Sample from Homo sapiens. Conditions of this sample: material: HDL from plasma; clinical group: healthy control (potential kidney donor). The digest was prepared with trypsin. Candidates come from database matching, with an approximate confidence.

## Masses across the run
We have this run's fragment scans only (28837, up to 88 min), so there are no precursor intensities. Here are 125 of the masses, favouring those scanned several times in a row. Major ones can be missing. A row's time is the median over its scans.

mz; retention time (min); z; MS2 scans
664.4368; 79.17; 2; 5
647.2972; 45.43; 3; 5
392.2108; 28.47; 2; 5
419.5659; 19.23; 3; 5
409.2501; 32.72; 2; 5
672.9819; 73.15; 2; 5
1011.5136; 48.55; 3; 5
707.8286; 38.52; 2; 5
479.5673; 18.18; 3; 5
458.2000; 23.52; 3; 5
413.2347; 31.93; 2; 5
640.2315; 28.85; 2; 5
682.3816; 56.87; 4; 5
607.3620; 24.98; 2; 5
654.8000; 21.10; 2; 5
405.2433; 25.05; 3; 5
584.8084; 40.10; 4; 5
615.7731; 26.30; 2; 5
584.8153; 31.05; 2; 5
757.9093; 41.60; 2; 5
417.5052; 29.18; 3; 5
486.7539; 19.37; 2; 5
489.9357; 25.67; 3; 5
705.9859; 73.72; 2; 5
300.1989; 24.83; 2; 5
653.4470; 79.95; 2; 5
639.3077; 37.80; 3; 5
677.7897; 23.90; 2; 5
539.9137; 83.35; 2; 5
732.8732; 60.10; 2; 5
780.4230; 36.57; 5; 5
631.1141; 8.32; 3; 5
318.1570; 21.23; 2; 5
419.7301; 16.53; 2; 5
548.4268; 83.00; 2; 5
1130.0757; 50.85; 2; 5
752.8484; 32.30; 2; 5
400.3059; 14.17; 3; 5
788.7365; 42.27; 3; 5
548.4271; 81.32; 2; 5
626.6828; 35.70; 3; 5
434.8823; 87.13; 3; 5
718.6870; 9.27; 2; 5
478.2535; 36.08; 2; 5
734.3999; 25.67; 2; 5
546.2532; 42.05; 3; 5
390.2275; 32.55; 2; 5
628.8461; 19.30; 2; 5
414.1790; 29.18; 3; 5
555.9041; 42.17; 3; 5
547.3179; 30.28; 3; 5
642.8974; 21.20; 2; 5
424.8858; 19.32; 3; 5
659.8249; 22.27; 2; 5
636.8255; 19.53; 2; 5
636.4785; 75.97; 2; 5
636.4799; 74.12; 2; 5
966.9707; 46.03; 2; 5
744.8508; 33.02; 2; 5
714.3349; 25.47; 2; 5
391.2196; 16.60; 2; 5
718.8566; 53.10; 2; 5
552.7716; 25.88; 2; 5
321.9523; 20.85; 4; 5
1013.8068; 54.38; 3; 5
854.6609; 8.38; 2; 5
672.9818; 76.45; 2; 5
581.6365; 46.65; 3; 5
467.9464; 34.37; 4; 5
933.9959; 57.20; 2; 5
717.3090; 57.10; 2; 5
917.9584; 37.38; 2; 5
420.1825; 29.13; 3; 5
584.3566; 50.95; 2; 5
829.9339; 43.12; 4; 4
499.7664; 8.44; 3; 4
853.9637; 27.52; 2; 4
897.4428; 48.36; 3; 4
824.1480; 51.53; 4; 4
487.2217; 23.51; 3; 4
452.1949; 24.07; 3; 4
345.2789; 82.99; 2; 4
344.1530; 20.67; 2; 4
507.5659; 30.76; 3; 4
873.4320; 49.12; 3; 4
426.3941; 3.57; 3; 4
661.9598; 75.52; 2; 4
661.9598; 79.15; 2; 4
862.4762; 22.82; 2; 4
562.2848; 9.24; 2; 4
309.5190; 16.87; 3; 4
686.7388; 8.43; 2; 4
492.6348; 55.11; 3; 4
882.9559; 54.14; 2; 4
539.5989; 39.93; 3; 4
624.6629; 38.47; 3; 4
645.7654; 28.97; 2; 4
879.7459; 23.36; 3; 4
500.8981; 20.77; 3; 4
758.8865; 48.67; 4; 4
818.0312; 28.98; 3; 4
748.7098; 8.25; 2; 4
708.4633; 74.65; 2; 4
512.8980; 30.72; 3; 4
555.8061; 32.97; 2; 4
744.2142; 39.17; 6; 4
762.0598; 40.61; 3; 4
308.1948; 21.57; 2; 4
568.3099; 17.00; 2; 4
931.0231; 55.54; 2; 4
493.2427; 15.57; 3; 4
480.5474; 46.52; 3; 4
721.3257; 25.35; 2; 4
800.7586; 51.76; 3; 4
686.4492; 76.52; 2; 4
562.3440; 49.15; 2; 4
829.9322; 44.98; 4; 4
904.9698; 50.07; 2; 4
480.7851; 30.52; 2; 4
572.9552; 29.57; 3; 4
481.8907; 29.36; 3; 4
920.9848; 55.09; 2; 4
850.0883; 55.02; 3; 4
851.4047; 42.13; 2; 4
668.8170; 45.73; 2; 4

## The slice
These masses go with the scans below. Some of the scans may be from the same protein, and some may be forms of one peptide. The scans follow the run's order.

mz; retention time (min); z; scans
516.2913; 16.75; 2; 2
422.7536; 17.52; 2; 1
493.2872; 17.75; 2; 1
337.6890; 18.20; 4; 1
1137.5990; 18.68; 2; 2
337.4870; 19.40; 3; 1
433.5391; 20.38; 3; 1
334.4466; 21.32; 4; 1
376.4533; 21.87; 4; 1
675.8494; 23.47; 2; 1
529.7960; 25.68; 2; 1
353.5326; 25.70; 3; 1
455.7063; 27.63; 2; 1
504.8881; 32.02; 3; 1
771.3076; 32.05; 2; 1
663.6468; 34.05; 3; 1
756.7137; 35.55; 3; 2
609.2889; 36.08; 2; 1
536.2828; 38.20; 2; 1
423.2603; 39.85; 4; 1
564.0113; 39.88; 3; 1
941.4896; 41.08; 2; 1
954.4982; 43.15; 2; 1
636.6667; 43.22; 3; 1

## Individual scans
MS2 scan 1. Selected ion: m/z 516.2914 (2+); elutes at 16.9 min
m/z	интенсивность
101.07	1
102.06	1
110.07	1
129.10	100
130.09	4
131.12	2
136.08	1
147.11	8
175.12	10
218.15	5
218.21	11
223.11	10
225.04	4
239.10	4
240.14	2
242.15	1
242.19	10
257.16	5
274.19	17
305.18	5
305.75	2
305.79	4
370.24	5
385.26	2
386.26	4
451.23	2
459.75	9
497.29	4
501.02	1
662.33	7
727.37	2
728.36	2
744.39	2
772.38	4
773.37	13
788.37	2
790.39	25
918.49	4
Peak labels: Imm-Q = 101.07, Imm-E = 102.06, y1-18 = 129.10, y1-17 = 130.09, y1 = 147.11, y2 = 218.15, b2 = 242.19, y3 = 305.18, b3 = 370.24, y8-17^2 = 451.23, y8^2 = 459.75, y6 = 662.33, y7-18 = 772.38, y7-17 = 773.37, y7 = 790.39, y8 = 918.49
Rank 1: IKQS(fo)ELSAK [high, 85%]; none of these [very low, 15%]
Protein: Apolipoprotein C-I (APOC1, P02654)

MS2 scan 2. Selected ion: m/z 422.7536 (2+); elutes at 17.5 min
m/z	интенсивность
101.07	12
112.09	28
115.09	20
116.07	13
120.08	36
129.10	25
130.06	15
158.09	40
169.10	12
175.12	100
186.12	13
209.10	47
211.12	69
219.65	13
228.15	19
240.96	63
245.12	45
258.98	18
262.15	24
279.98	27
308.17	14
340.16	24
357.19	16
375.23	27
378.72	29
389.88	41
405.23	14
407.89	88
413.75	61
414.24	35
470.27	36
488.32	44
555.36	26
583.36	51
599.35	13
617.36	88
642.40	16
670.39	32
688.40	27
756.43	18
Peak labels: Imm-R-17 = 112.09, y1-17 = 158.09, y1 = 175.12, b2-17 = 211.12, b2 = 228.15, y2-17 = 245.12, y2 = 262.15, b3-17 = 340.16, b3 = 357.19, y3 = 375.23, y6-17^2 = 378.72, prec-18^2 = 413.75, b4 = 470.27, y4 = 488.32, a5 = 555.36, b5 = 583.36, y5-18 = 599.35, y5 = 617.36, a6 = 642.40, b6 = 670.39, y6-17 = 756.43
Rank 1: ARELISR [very high, 99%]
Protein: Apolipoprotein C-I (APOC1, P02654)

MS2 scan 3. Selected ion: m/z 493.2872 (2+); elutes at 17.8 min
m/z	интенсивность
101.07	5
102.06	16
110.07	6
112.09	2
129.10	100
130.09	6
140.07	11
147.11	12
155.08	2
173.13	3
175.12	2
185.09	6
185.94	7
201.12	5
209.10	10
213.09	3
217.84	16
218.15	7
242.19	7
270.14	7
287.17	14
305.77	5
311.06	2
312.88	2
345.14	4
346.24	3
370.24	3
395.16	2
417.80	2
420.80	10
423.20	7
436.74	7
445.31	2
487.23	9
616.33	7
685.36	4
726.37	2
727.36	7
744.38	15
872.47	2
Relative to scan 1, this peptide measures about 46.01 Da lighter. Recurring here: scan 1's b2, b3, y1 and y2. Moved by the same mass, divided by the ion's charge: that scan's y6 to 616.33, y7 to 744.38, y8 to 872.47, y8^2 to 436.74.
Peak labels: Imm-Q = 101.07, Imm-E = 102.06, y1-18 = 129.10, y1-17 = 130.09, y1 = 147.11, y2-17 = 201.12, y2 = 218.15, b2 = 242.19, y3-17 = 270.14, y3 = 287.17, internal QSE = 345.14, b3 = 370.24, y8^2 = 436.74, y6 = 616.33, y7-18 = 726.37, y7-17 = 727.36, y7 = 744.38, y8 = 872.47
Rank 1: IKQSELS(-h2o)AK [moderate, 80%]; none of these [very low, 20%]
Protein: Apolipoprotein C-I (APOC1, P02654), if the peptide is right

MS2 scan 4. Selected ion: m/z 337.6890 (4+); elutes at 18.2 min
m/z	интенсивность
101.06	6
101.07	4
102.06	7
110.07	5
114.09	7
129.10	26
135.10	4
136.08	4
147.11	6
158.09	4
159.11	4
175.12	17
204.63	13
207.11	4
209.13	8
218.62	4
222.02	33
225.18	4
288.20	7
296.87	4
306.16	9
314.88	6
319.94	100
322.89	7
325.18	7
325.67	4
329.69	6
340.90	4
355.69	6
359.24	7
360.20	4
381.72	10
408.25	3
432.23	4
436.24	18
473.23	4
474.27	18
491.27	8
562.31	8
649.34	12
Peak labels: Imm-Q = 101.07, Imm-E = 102.06, y1-17 = 158.09, y1 = 175.12, y2 = 306.16, y5^2 = 325.18, y6^2 = 381.72, y3 = 491.27, y4 = 562.31, y5 = 649.34
Rank 1: IKQSELSAK(cam)MR [low, 40%]; none of these [low, 60%]
Protein: Apolipoprotein C-I (APOC1, P02654), if the peptide is right

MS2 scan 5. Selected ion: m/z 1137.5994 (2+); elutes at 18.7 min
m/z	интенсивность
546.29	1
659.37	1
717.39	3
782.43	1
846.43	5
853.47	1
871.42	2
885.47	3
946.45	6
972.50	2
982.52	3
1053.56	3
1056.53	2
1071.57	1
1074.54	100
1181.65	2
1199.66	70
Peak labels: -
Rank 1: no peptide assigned

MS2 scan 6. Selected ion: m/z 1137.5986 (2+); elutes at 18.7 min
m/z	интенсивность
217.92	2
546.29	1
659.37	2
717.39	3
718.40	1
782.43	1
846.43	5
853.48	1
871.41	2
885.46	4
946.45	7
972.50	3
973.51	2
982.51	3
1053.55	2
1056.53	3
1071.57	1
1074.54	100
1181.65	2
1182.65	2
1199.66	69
Peak labels: -
Rank 1: no reliable match

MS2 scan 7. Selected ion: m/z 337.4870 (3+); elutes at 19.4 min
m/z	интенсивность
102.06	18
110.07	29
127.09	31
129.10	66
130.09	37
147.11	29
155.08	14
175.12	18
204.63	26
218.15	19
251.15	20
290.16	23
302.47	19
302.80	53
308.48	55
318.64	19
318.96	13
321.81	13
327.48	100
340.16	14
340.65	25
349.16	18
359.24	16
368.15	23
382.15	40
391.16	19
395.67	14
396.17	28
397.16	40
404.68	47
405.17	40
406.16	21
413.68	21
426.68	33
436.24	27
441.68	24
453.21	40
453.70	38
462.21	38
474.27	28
Peak labels: Imm-E = 102.06, y1-18 = 129.10, y1-17 = 130.09, y1 = 147.11, y7-18^2 = 368.15, b7^2 = 382.15, b3 = 405.17, y8^2 = 441.68
Rank 1: KEM(ox)ADS(fo)GTK [very low, 30%]; KEM(ox)ADSGT(fo)K [very low, 25%]; SENKM(ox)EEK [very low, 5%]; none of these [low, 40%]
Protein: Protein PRR14L (PRR14L, Q5THK1), if the peptide is right

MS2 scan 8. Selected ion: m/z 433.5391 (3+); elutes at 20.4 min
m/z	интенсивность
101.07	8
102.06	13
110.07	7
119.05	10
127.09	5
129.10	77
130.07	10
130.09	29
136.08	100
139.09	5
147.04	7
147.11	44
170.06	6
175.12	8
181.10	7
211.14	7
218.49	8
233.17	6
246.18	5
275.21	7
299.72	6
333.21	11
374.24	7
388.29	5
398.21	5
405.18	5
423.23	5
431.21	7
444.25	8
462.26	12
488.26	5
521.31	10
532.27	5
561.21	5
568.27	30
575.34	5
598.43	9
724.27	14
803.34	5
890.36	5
Peak labels: Imm-E = 102.06, y1-18 = 129.10, y1-17 = 130.09, Imm-Y = 136.08, y1 = 147.11, y2 = 246.18, y3 = 333.21, y4-18 = 444.25, y4 = 462.26, y8^2 = 488.26, internal C(cam)RDE = 561.21, y9^2 = 568.27, y5 = 575.34, b5 = 724.27
Rank 1: YC(cam)RDEIESVK [very high, 99%]
Protein: Integrin beta-3 (ITGB3, P05106)

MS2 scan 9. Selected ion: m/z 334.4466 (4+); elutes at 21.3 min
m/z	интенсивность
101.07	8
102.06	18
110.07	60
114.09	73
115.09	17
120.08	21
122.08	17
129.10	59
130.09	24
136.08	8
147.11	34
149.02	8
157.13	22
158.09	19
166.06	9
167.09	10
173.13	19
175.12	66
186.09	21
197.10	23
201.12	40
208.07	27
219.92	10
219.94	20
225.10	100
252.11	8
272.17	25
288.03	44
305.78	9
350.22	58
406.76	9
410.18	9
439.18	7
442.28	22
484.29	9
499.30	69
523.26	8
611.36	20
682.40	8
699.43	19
Peak labels: Imm-H = 110.07, y1-17 = 158.09, a2 = 173.13, y1 = 175.12, internal NA = 186.09, internal SH-28 = 197.10, b2 = 201.12, internal SH = 225.10, internal HN = 252.11, y2 = 272.17, y6^2 = 350.22, y7^2 = 406.76, internal SHNA = 410.18, y8^2 = 442.28, y9^2 = 499.30, b5 = 523.26, y5-17 = 611.36, y6-17 = 682.40, y6 = 699.43
Rank 1: LSHNAIASLRPR [very high, 99%]
Protein: Insulin-like growth factor-binding protein complex acid labile subunit (IGFALS, P35858)

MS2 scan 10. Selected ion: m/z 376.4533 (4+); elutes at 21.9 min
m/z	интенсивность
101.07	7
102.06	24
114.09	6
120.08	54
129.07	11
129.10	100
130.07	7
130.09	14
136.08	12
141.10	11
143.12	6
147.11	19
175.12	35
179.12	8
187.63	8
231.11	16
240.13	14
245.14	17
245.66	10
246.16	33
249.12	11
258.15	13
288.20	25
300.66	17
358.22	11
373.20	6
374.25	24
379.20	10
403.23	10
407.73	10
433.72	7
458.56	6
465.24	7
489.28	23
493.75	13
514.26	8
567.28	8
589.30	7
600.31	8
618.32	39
Peak labels: Imm-E = 102.06, Imm-F = 120.08, y1 = 175.12, y3-17^2 = 179.12, y3^2 = 187.63, internal KE-18 = 240.13, y4^2 = 245.14, y2 = 246.16, internal KE = 258.15, y5-18^2 = 300.66, y3 = 374.25, y7^2 = 407.73, y4 = 489.28, y5-18 = 600.31, y5 = 618.32
Rank 1: LKEFGNT(-h2o)LEDKAR [moderate, 70%]; LKEFGNTLE(-h2o)DKAR [very low, 10%]; none of these [very low, 20%]
Same sequence; the site is what is uncertain.
Protein: Apolipoprotein C-I (APOC1, P02654), if the peptide is right

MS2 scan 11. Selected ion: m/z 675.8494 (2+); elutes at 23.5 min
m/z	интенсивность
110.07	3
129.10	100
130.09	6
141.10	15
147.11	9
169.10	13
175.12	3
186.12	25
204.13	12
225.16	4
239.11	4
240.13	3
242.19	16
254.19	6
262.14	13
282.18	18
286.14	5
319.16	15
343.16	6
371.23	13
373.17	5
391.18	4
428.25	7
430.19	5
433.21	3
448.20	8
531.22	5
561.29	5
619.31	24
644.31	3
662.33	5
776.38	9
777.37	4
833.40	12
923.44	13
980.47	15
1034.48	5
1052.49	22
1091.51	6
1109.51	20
Peak labels: y1-18 = 129.10, y1-17 = 130.09, y1 = 147.11, b2-17 = 225.16, b2 = 242.19, y2 = 262.14, b3 = 371.23, y3-18 = 430.19, y3 = 448.20, y4 = 561.29, y10^2 = 619.31, y5 = 662.33, y6 = 776.38, y7 = 833.40, y8 = 980.47, y9 = 1109.51
Rank 1: LKEFGNTLE(cam)DK [low, 40%]; LKEFGNTLED(cam)K [very low, 35%]; none of these [very low, 25%]
Same sequence; the site is what is uncertain.
Protein: Apolipoprotein C-I (APOC1, P02654), if the peptide is right

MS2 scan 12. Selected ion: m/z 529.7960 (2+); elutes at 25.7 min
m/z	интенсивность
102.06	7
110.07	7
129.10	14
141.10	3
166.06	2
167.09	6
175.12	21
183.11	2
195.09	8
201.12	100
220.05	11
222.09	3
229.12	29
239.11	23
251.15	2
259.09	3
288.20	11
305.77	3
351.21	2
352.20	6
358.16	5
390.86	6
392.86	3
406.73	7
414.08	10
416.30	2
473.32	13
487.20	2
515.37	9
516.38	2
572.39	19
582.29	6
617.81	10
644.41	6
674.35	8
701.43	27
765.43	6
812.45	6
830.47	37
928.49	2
Peak labels: a1 = 102.06, y1 = 175.12, a2 = 201.12, b2 = 229.12, y2 = 288.20, b3 = 358.16, y6-18^2 = 406.73, y3 = 473.32, y5 = 701.43, y6-18 = 812.45, y6 = 830.47
Rank 1: EVEDLK(cam)LR [low, 50%]; EVED(cam)LKLR [very low, 10%]; none of these [low, 40%]
Same sequence; the site is what is uncertain.
Protein: Tax1-binding protein 1 (TAX1BP1, Q86VP1), if the peptide is right

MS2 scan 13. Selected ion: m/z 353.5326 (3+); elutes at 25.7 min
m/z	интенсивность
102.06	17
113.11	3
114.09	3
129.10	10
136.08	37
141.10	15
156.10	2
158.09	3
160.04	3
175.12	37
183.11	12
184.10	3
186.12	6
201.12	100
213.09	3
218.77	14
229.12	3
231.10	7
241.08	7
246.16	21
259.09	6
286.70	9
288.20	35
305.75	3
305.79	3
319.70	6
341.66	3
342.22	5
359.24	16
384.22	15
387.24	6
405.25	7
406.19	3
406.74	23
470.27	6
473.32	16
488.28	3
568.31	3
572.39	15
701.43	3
Peak labels: a1 = 102.06, y1-17 = 158.09, y1 = 175.12, a2 = 201.12, b2 = 229.12, y2 = 288.20, y5-18^2 = 342.22, y6-18^2 = 406.74, y3 = 473.32, y5 = 701.43
Rank 1: EVEDLK(cam)LR [high, 90%]
Protein: Tax1-binding protein 1 (TAX1BP1, Q86VP1)

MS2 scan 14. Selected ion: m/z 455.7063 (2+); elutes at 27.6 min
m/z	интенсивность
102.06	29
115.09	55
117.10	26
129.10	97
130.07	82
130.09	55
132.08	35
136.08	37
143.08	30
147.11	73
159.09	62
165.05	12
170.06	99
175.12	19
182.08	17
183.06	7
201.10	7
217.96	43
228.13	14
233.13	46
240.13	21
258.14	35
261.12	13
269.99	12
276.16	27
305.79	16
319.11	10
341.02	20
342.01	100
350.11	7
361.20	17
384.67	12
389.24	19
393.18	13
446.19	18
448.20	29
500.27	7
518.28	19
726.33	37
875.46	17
Peak labels: a2 = 115.09, Imm-Y = 136.08, b2 = 143.08, Imm-W = 159.09, y1 = 175.12, b3 = 240.13, y5^2 = 384.67, y2 = 393.18
Rank 1: AAPYDW(diox)R [very low, 30%]; NM(ox)MEIEK [very low, 30%]; none of these [low, 40%]
Different peptides fit this precursor.
Protein: Phosphatidylcholine-sterol acyltransferase (LCAT, P04180), if the peptide is right

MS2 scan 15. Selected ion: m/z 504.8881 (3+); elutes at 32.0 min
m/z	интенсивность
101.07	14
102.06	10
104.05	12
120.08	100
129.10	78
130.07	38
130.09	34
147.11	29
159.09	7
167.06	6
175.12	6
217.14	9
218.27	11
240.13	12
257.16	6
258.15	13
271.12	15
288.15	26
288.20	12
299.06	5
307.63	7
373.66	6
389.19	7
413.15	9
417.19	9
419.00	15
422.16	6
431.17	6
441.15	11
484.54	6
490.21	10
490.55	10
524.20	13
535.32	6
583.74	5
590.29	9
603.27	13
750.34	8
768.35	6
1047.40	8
Peak labels: -
Rank 1: unknown

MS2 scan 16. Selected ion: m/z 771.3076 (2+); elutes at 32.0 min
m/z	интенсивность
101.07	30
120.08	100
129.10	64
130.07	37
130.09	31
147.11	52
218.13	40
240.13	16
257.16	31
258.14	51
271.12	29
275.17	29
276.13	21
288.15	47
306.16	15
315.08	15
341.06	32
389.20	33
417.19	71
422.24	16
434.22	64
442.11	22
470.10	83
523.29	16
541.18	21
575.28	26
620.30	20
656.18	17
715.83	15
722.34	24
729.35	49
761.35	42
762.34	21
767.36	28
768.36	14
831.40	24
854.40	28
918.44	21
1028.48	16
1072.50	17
Peak labels: Imm-Q = 101.07, Imm-F = 120.08, y1-18 = 129.10, y1-17 = 130.09, y1 = 147.11, y2-18 = 257.16, y2-17 = 258.14, b2-17 = 271.12, y2 = 275.17, internal FQ = 276.13, b2 = 288.15, y3 = 422.24, a3 = 442.11, b3 = 470.10, y4 = 523.29, b4 = 656.18, y6-17 = 722.34
Rank 1: MREWFSETFQK plus an iron(III) ion in place of three protons (+52.911 Da), site not determined [high, 90%]
Protein: Apolipoprotein C-I (APOC1, P02654)

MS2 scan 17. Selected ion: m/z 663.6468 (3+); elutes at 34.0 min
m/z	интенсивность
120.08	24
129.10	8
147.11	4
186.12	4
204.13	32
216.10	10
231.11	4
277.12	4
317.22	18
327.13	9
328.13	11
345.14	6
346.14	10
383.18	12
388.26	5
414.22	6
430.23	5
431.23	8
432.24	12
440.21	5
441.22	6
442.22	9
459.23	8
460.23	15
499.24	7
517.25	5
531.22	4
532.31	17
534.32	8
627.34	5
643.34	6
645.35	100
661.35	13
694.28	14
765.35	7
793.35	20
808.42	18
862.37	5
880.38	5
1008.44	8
Peak labels: b3 = 327.13, b4 = 440.21
Rank 1: (cam)-GDPLGTEGGLDASNTERSR [very low, 25%]; NEEASETVFPHDTTANVK [very low, 10%]; none of these [moderate, 65%]
Different peptides fit this precursor.
Protein: Receptor-type tyrosine-protein phosphatase eta (PTPRJ, Q12913), if the peptide is right

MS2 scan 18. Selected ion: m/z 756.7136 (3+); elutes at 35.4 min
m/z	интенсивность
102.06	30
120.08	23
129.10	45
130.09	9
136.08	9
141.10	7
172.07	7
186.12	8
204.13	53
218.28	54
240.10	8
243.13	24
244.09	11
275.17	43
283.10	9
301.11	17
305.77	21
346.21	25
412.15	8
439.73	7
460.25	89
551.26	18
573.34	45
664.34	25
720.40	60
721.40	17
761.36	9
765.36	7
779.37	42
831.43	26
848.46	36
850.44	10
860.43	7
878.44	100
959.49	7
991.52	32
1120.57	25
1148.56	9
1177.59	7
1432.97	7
Peak labels: -
Rank 1: unknown

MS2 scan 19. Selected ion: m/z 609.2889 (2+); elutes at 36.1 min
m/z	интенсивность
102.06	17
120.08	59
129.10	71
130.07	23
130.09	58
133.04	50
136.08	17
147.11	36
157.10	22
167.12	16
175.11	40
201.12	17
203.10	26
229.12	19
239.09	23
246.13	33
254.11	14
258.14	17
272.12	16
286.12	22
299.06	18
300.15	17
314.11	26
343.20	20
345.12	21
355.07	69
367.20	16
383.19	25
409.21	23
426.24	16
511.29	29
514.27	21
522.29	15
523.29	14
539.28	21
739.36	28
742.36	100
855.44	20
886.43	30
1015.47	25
Peak labels: Imm-F = 120.08, y1-18 = 129.10, y1-17 = 130.09, Imm-C(cam) = 133.04, Imm-Y = 136.08, y1 = 147.11, a2 = 175.11, b2 = 203.10, b3-18 = 345.12, y3 = 367.20, y4 = 514.27, y6 = 742.36, y7 = 855.44, y8 = 1015.47
Rank 1: TTC(cam)LPMFGYK [very high, 99%]
Protein: Integrin beta-3 (ITGB3, P05106)

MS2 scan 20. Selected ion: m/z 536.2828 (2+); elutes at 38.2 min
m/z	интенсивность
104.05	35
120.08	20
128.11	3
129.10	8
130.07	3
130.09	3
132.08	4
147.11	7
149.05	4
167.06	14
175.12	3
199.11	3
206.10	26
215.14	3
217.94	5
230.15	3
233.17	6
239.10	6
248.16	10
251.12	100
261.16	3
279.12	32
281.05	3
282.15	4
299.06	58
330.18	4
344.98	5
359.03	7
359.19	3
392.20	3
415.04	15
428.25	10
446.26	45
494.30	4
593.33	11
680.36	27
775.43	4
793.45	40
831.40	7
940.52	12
Peak labels: Imm-M = 104.05, Imm-F = 120.08, y1-18 = 129.10, y1-17 = 130.09, y1 = 147.11, internal PT = 199.11, y2-18 = 230.15, internal FL-28 = 233.17, y2 = 248.16, a2 = 251.12, internal FL = 261.16, b2 = 279.12, b3 = 392.20, y4-18 = 428.25, y4 = 446.26, y5 = 593.33, y6 = 680.36, y7-18 = 775.43, y7 = 793.45, y8 = 940.52
Rank 1: MFLSFPTTK [very high, 99%]
Protein: Hemoglobin subunit alpha (HBA1, P69905) (or a close relative)

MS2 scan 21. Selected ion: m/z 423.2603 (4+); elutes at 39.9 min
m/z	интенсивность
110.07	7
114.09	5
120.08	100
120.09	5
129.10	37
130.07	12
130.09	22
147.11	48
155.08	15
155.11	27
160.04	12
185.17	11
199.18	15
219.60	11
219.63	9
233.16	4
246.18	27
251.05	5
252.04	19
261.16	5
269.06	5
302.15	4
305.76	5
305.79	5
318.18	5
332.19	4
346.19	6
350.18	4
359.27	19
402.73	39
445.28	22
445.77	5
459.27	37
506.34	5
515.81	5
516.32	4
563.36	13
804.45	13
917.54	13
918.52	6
Peak labels: Imm-H = 110.07, Imm-F = 120.08, y1-18 = 129.10, y1-17 = 130.09, y1 = 147.11, internal PG = 155.08, a2 = 199.18, internal FL-28 = 233.16, y2 = 246.18, internal FL = 261.16, internal PGF = 302.15, internal GFL = 318.18, y3 = 359.27, b7^2 = 402.73, b8^2 = 459.27, y4 = 506.34, b9^2 = 515.81, y5 = 563.36, b7 = 804.45, b8 = 917.54
Rank 1: ILHVFHGLLPGFLVK [very high, 99%]
Protein: Proprotein convertase subtilisin/kexin type 9 (PCSK9, Q8NBP7)

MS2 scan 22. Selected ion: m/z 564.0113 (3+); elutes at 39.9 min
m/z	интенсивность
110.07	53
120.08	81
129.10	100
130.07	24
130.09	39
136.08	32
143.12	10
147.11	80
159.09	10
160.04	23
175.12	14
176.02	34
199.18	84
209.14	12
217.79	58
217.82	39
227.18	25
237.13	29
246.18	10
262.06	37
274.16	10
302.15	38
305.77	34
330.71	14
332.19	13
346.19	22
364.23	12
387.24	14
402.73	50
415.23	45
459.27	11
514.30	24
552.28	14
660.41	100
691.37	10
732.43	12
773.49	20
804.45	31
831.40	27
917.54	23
Same neutral mass as scan 21, at another charge and at about the same time. The peaks in common include that scan's b7, b7^2, b8, b8^2, y1 and y2.
Peak labels: Imm-H = 110.07, Imm-F = 120.08, y1-18 = 129.10, y1-17 = 130.09, y1 = 147.11, a2 = 199.18, internal HV-28 = 209.14, b2 = 227.18, internal HV = 237.13, y2 = 246.18, internal PGF = 302.15, y6^2 = 330.71, b3 = 364.23, b7^2 = 402.73, internal LPGF = 415.23, b8^2 = 459.27, internal PGFLV = 514.30, y6 = 660.41, y13^2 = 732.43, y7 = 773.49, b7 = 804.45, b8 = 917.54
Rank 1: ILHVFHGLLPGFLVK [very high, 99%]
Protein: Proprotein convertase subtilisin/kexin type 9 (PCSK9, Q8NBP7)

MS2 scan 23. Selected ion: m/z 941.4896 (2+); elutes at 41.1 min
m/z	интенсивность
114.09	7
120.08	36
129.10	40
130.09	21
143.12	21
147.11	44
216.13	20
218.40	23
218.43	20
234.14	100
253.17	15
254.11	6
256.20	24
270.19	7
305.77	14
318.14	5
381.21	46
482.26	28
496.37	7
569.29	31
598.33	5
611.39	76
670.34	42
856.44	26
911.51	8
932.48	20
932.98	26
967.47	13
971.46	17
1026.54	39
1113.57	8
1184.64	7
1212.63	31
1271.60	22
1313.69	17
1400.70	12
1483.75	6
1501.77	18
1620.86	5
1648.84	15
Peak labels: Imm-F = 120.08, y1-18 = 129.10, y1-17 = 130.09, y1 = 147.11, b6 = 670.34, b8 = 911.51, prec-18^2 = 932.48, prec-17^2 = 932.98, y8 = 971.46, y10 = 1212.63, b14 = 1620.86
Rank 1: (cam)-GELLEAIKRDFGSFDK [very low, 30%]; VRLLEGETLSVQC(cam)SYK [very low, 20%]; none of these [low, 50%]
Different peptides fit this precursor.
Protein: Superoxide dismutase [Mn], mitochondrial (SOD2, P04179), if the peptide is right

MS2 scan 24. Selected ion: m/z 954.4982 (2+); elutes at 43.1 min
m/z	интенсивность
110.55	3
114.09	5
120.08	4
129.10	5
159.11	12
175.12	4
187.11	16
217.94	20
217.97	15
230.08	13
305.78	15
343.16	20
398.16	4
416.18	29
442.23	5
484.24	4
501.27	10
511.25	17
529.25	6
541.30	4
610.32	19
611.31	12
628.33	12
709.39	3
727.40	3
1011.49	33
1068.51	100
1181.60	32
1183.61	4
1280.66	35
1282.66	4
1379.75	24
Peak labels: Imm-F = 120.08, a2 = 159.11, y1 = 175.12, b2 = 187.11, internal ND = 230.08, internal NDI = 343.16, b4-18 = 398.16, b4 = 416.18, internal VNDI = 442.23, a5 = 501.27, b5-18 = 511.25, b5 = 529.25, b6-18 = 610.32, b6-17 = 611.31, b6 = 628.33, b7-18 = 709.39, b7 = 727.40, y8 = 1011.49, y9 = 1068.51, y10 = 1181.60, y11 = 1280.66, y12 = 1379.75
Rank 1: SVNDIVVLGPEQFYATR [very high, 99%]
Protein: Serum paraoxonase/lactonase 3 (PON3, Q15166)

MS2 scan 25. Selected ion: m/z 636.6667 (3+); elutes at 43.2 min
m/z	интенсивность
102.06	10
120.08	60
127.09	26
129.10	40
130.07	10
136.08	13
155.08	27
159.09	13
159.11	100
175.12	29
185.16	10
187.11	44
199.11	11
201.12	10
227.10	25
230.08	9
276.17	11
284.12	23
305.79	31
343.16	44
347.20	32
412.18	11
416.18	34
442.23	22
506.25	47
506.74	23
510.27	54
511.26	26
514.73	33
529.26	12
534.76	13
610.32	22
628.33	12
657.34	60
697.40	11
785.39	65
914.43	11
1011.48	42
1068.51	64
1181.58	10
The same neutral mass as scan 24, at another charge and at about the same time. Shared peaks include scan 24's b2, b4, b5, b6, y1, y8, y9 and y10.
Peak labels: Imm-E = 102.06, Imm-F = 120.08, internal GP-28 = 127.09, Imm-Y = 136.08, internal GP = 155.08, a2 = 159.11, y1 = 175.12, b2 = 187.11, internal PE-28 = 199.11, internal PE = 227.10, internal ND = 230.08, y2 = 276.17, b3-17 = 284.12, internal NDI = 343.16, y3 = 347.20, internal GPEQ = 412.18, b4 = 416.18, internal VNDI = 442.23, y8^2 = 506.25, y4 = 510.27, b5-18 = 511.26, b5 = 529.26, y9^2 = 534.76, b6-18 = 610.32, b6 = 628.33, y5 = 657.34, y6 = 785.39, y7 = 914.43, y8 = 1011.48, y9 = 1068.51, y10 = 1181.58
Rank 1: SVNDIVVLGPEQFYATR [very high, 99%]
Protein: Serum paraoxonase/lactonase 3 (PON3, Q15166)

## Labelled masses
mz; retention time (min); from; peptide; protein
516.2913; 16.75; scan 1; IKQS(fo)ELSAK; APOC1
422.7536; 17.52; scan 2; ARELISR; APOC1
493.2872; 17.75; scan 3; IKQSELS(-h2o)AK (uncertain); APOC1, if the peptide is right
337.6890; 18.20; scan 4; IKQSELSAK(cam)MR (only a guess); APOC1, if the peptide is right
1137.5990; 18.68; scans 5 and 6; unknown; -
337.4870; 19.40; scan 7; KEM(ox)ADS(fo)GTK (only a guess); PRR14L, if the peptide is right
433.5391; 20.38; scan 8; YC(cam)RDEIESVK; ITGB3
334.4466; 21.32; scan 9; LSHNAIASLRPR; IGFALS
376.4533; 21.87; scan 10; LKEFGNT(-h2o)LEDKAR (uncertain); APOC1, if the peptide is right
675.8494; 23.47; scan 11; LKEFGNTLE(cam)DK (only a guess); APOC1, if the peptide is right
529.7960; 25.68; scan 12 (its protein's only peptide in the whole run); EVEDLK(cam)LR (uncertain); TAX1BP1, if the peptide is right (rests on one peptide)
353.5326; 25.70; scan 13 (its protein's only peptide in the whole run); EVEDLK(cam)LR; TAX1BP1 (rests on one peptide)
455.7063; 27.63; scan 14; AAPYDW(diox)R (only a guess); LCAT, if the peptide is right
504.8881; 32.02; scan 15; unknown; -
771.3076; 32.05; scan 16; MREWFSETFQK with an iron(III) ion in place of three protons (+52.911 Da) (unlocalised); APOC1
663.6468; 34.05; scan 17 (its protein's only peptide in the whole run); (cam)-GDPLGTEGGLDASNTERSR (only a guess); PTPRJ, if the peptide is right (rests on one peptide)
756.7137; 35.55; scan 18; unknown; -
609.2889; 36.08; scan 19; TTC(cam)LPMFGYK; ITGB3
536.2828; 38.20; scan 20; MFLSFPTTK; HBA1 (or a close relative)
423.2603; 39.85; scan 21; ILHVFHGLLPGFLVK; PCSK9
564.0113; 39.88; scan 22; ILHVFHGLLPGFLVK; PCSK9
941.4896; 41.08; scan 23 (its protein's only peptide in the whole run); (cam)-GELLEAIKRDFGSFDK (only a guess); SOD2, if the peptide is right (rests on one peptide)
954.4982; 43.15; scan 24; SVNDIVVLGPEQFYATR; PON3
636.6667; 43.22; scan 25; SVNDIVVLGPEQFYATR; PON3

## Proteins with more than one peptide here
- Scans 1, 2 and 16: 3 peptides of Apolipoprotein C-I (APOC1, P02654). These scans cover residues 48-74 of its 83 residues. Scans 3, 4, 10 and 11 may belong here too.
- Scans 8 and 19: 2 peptides of Integrin beta-3 (ITGB3, P05106). These scans cover residues 208-217 and 660-669 of its 788 residues.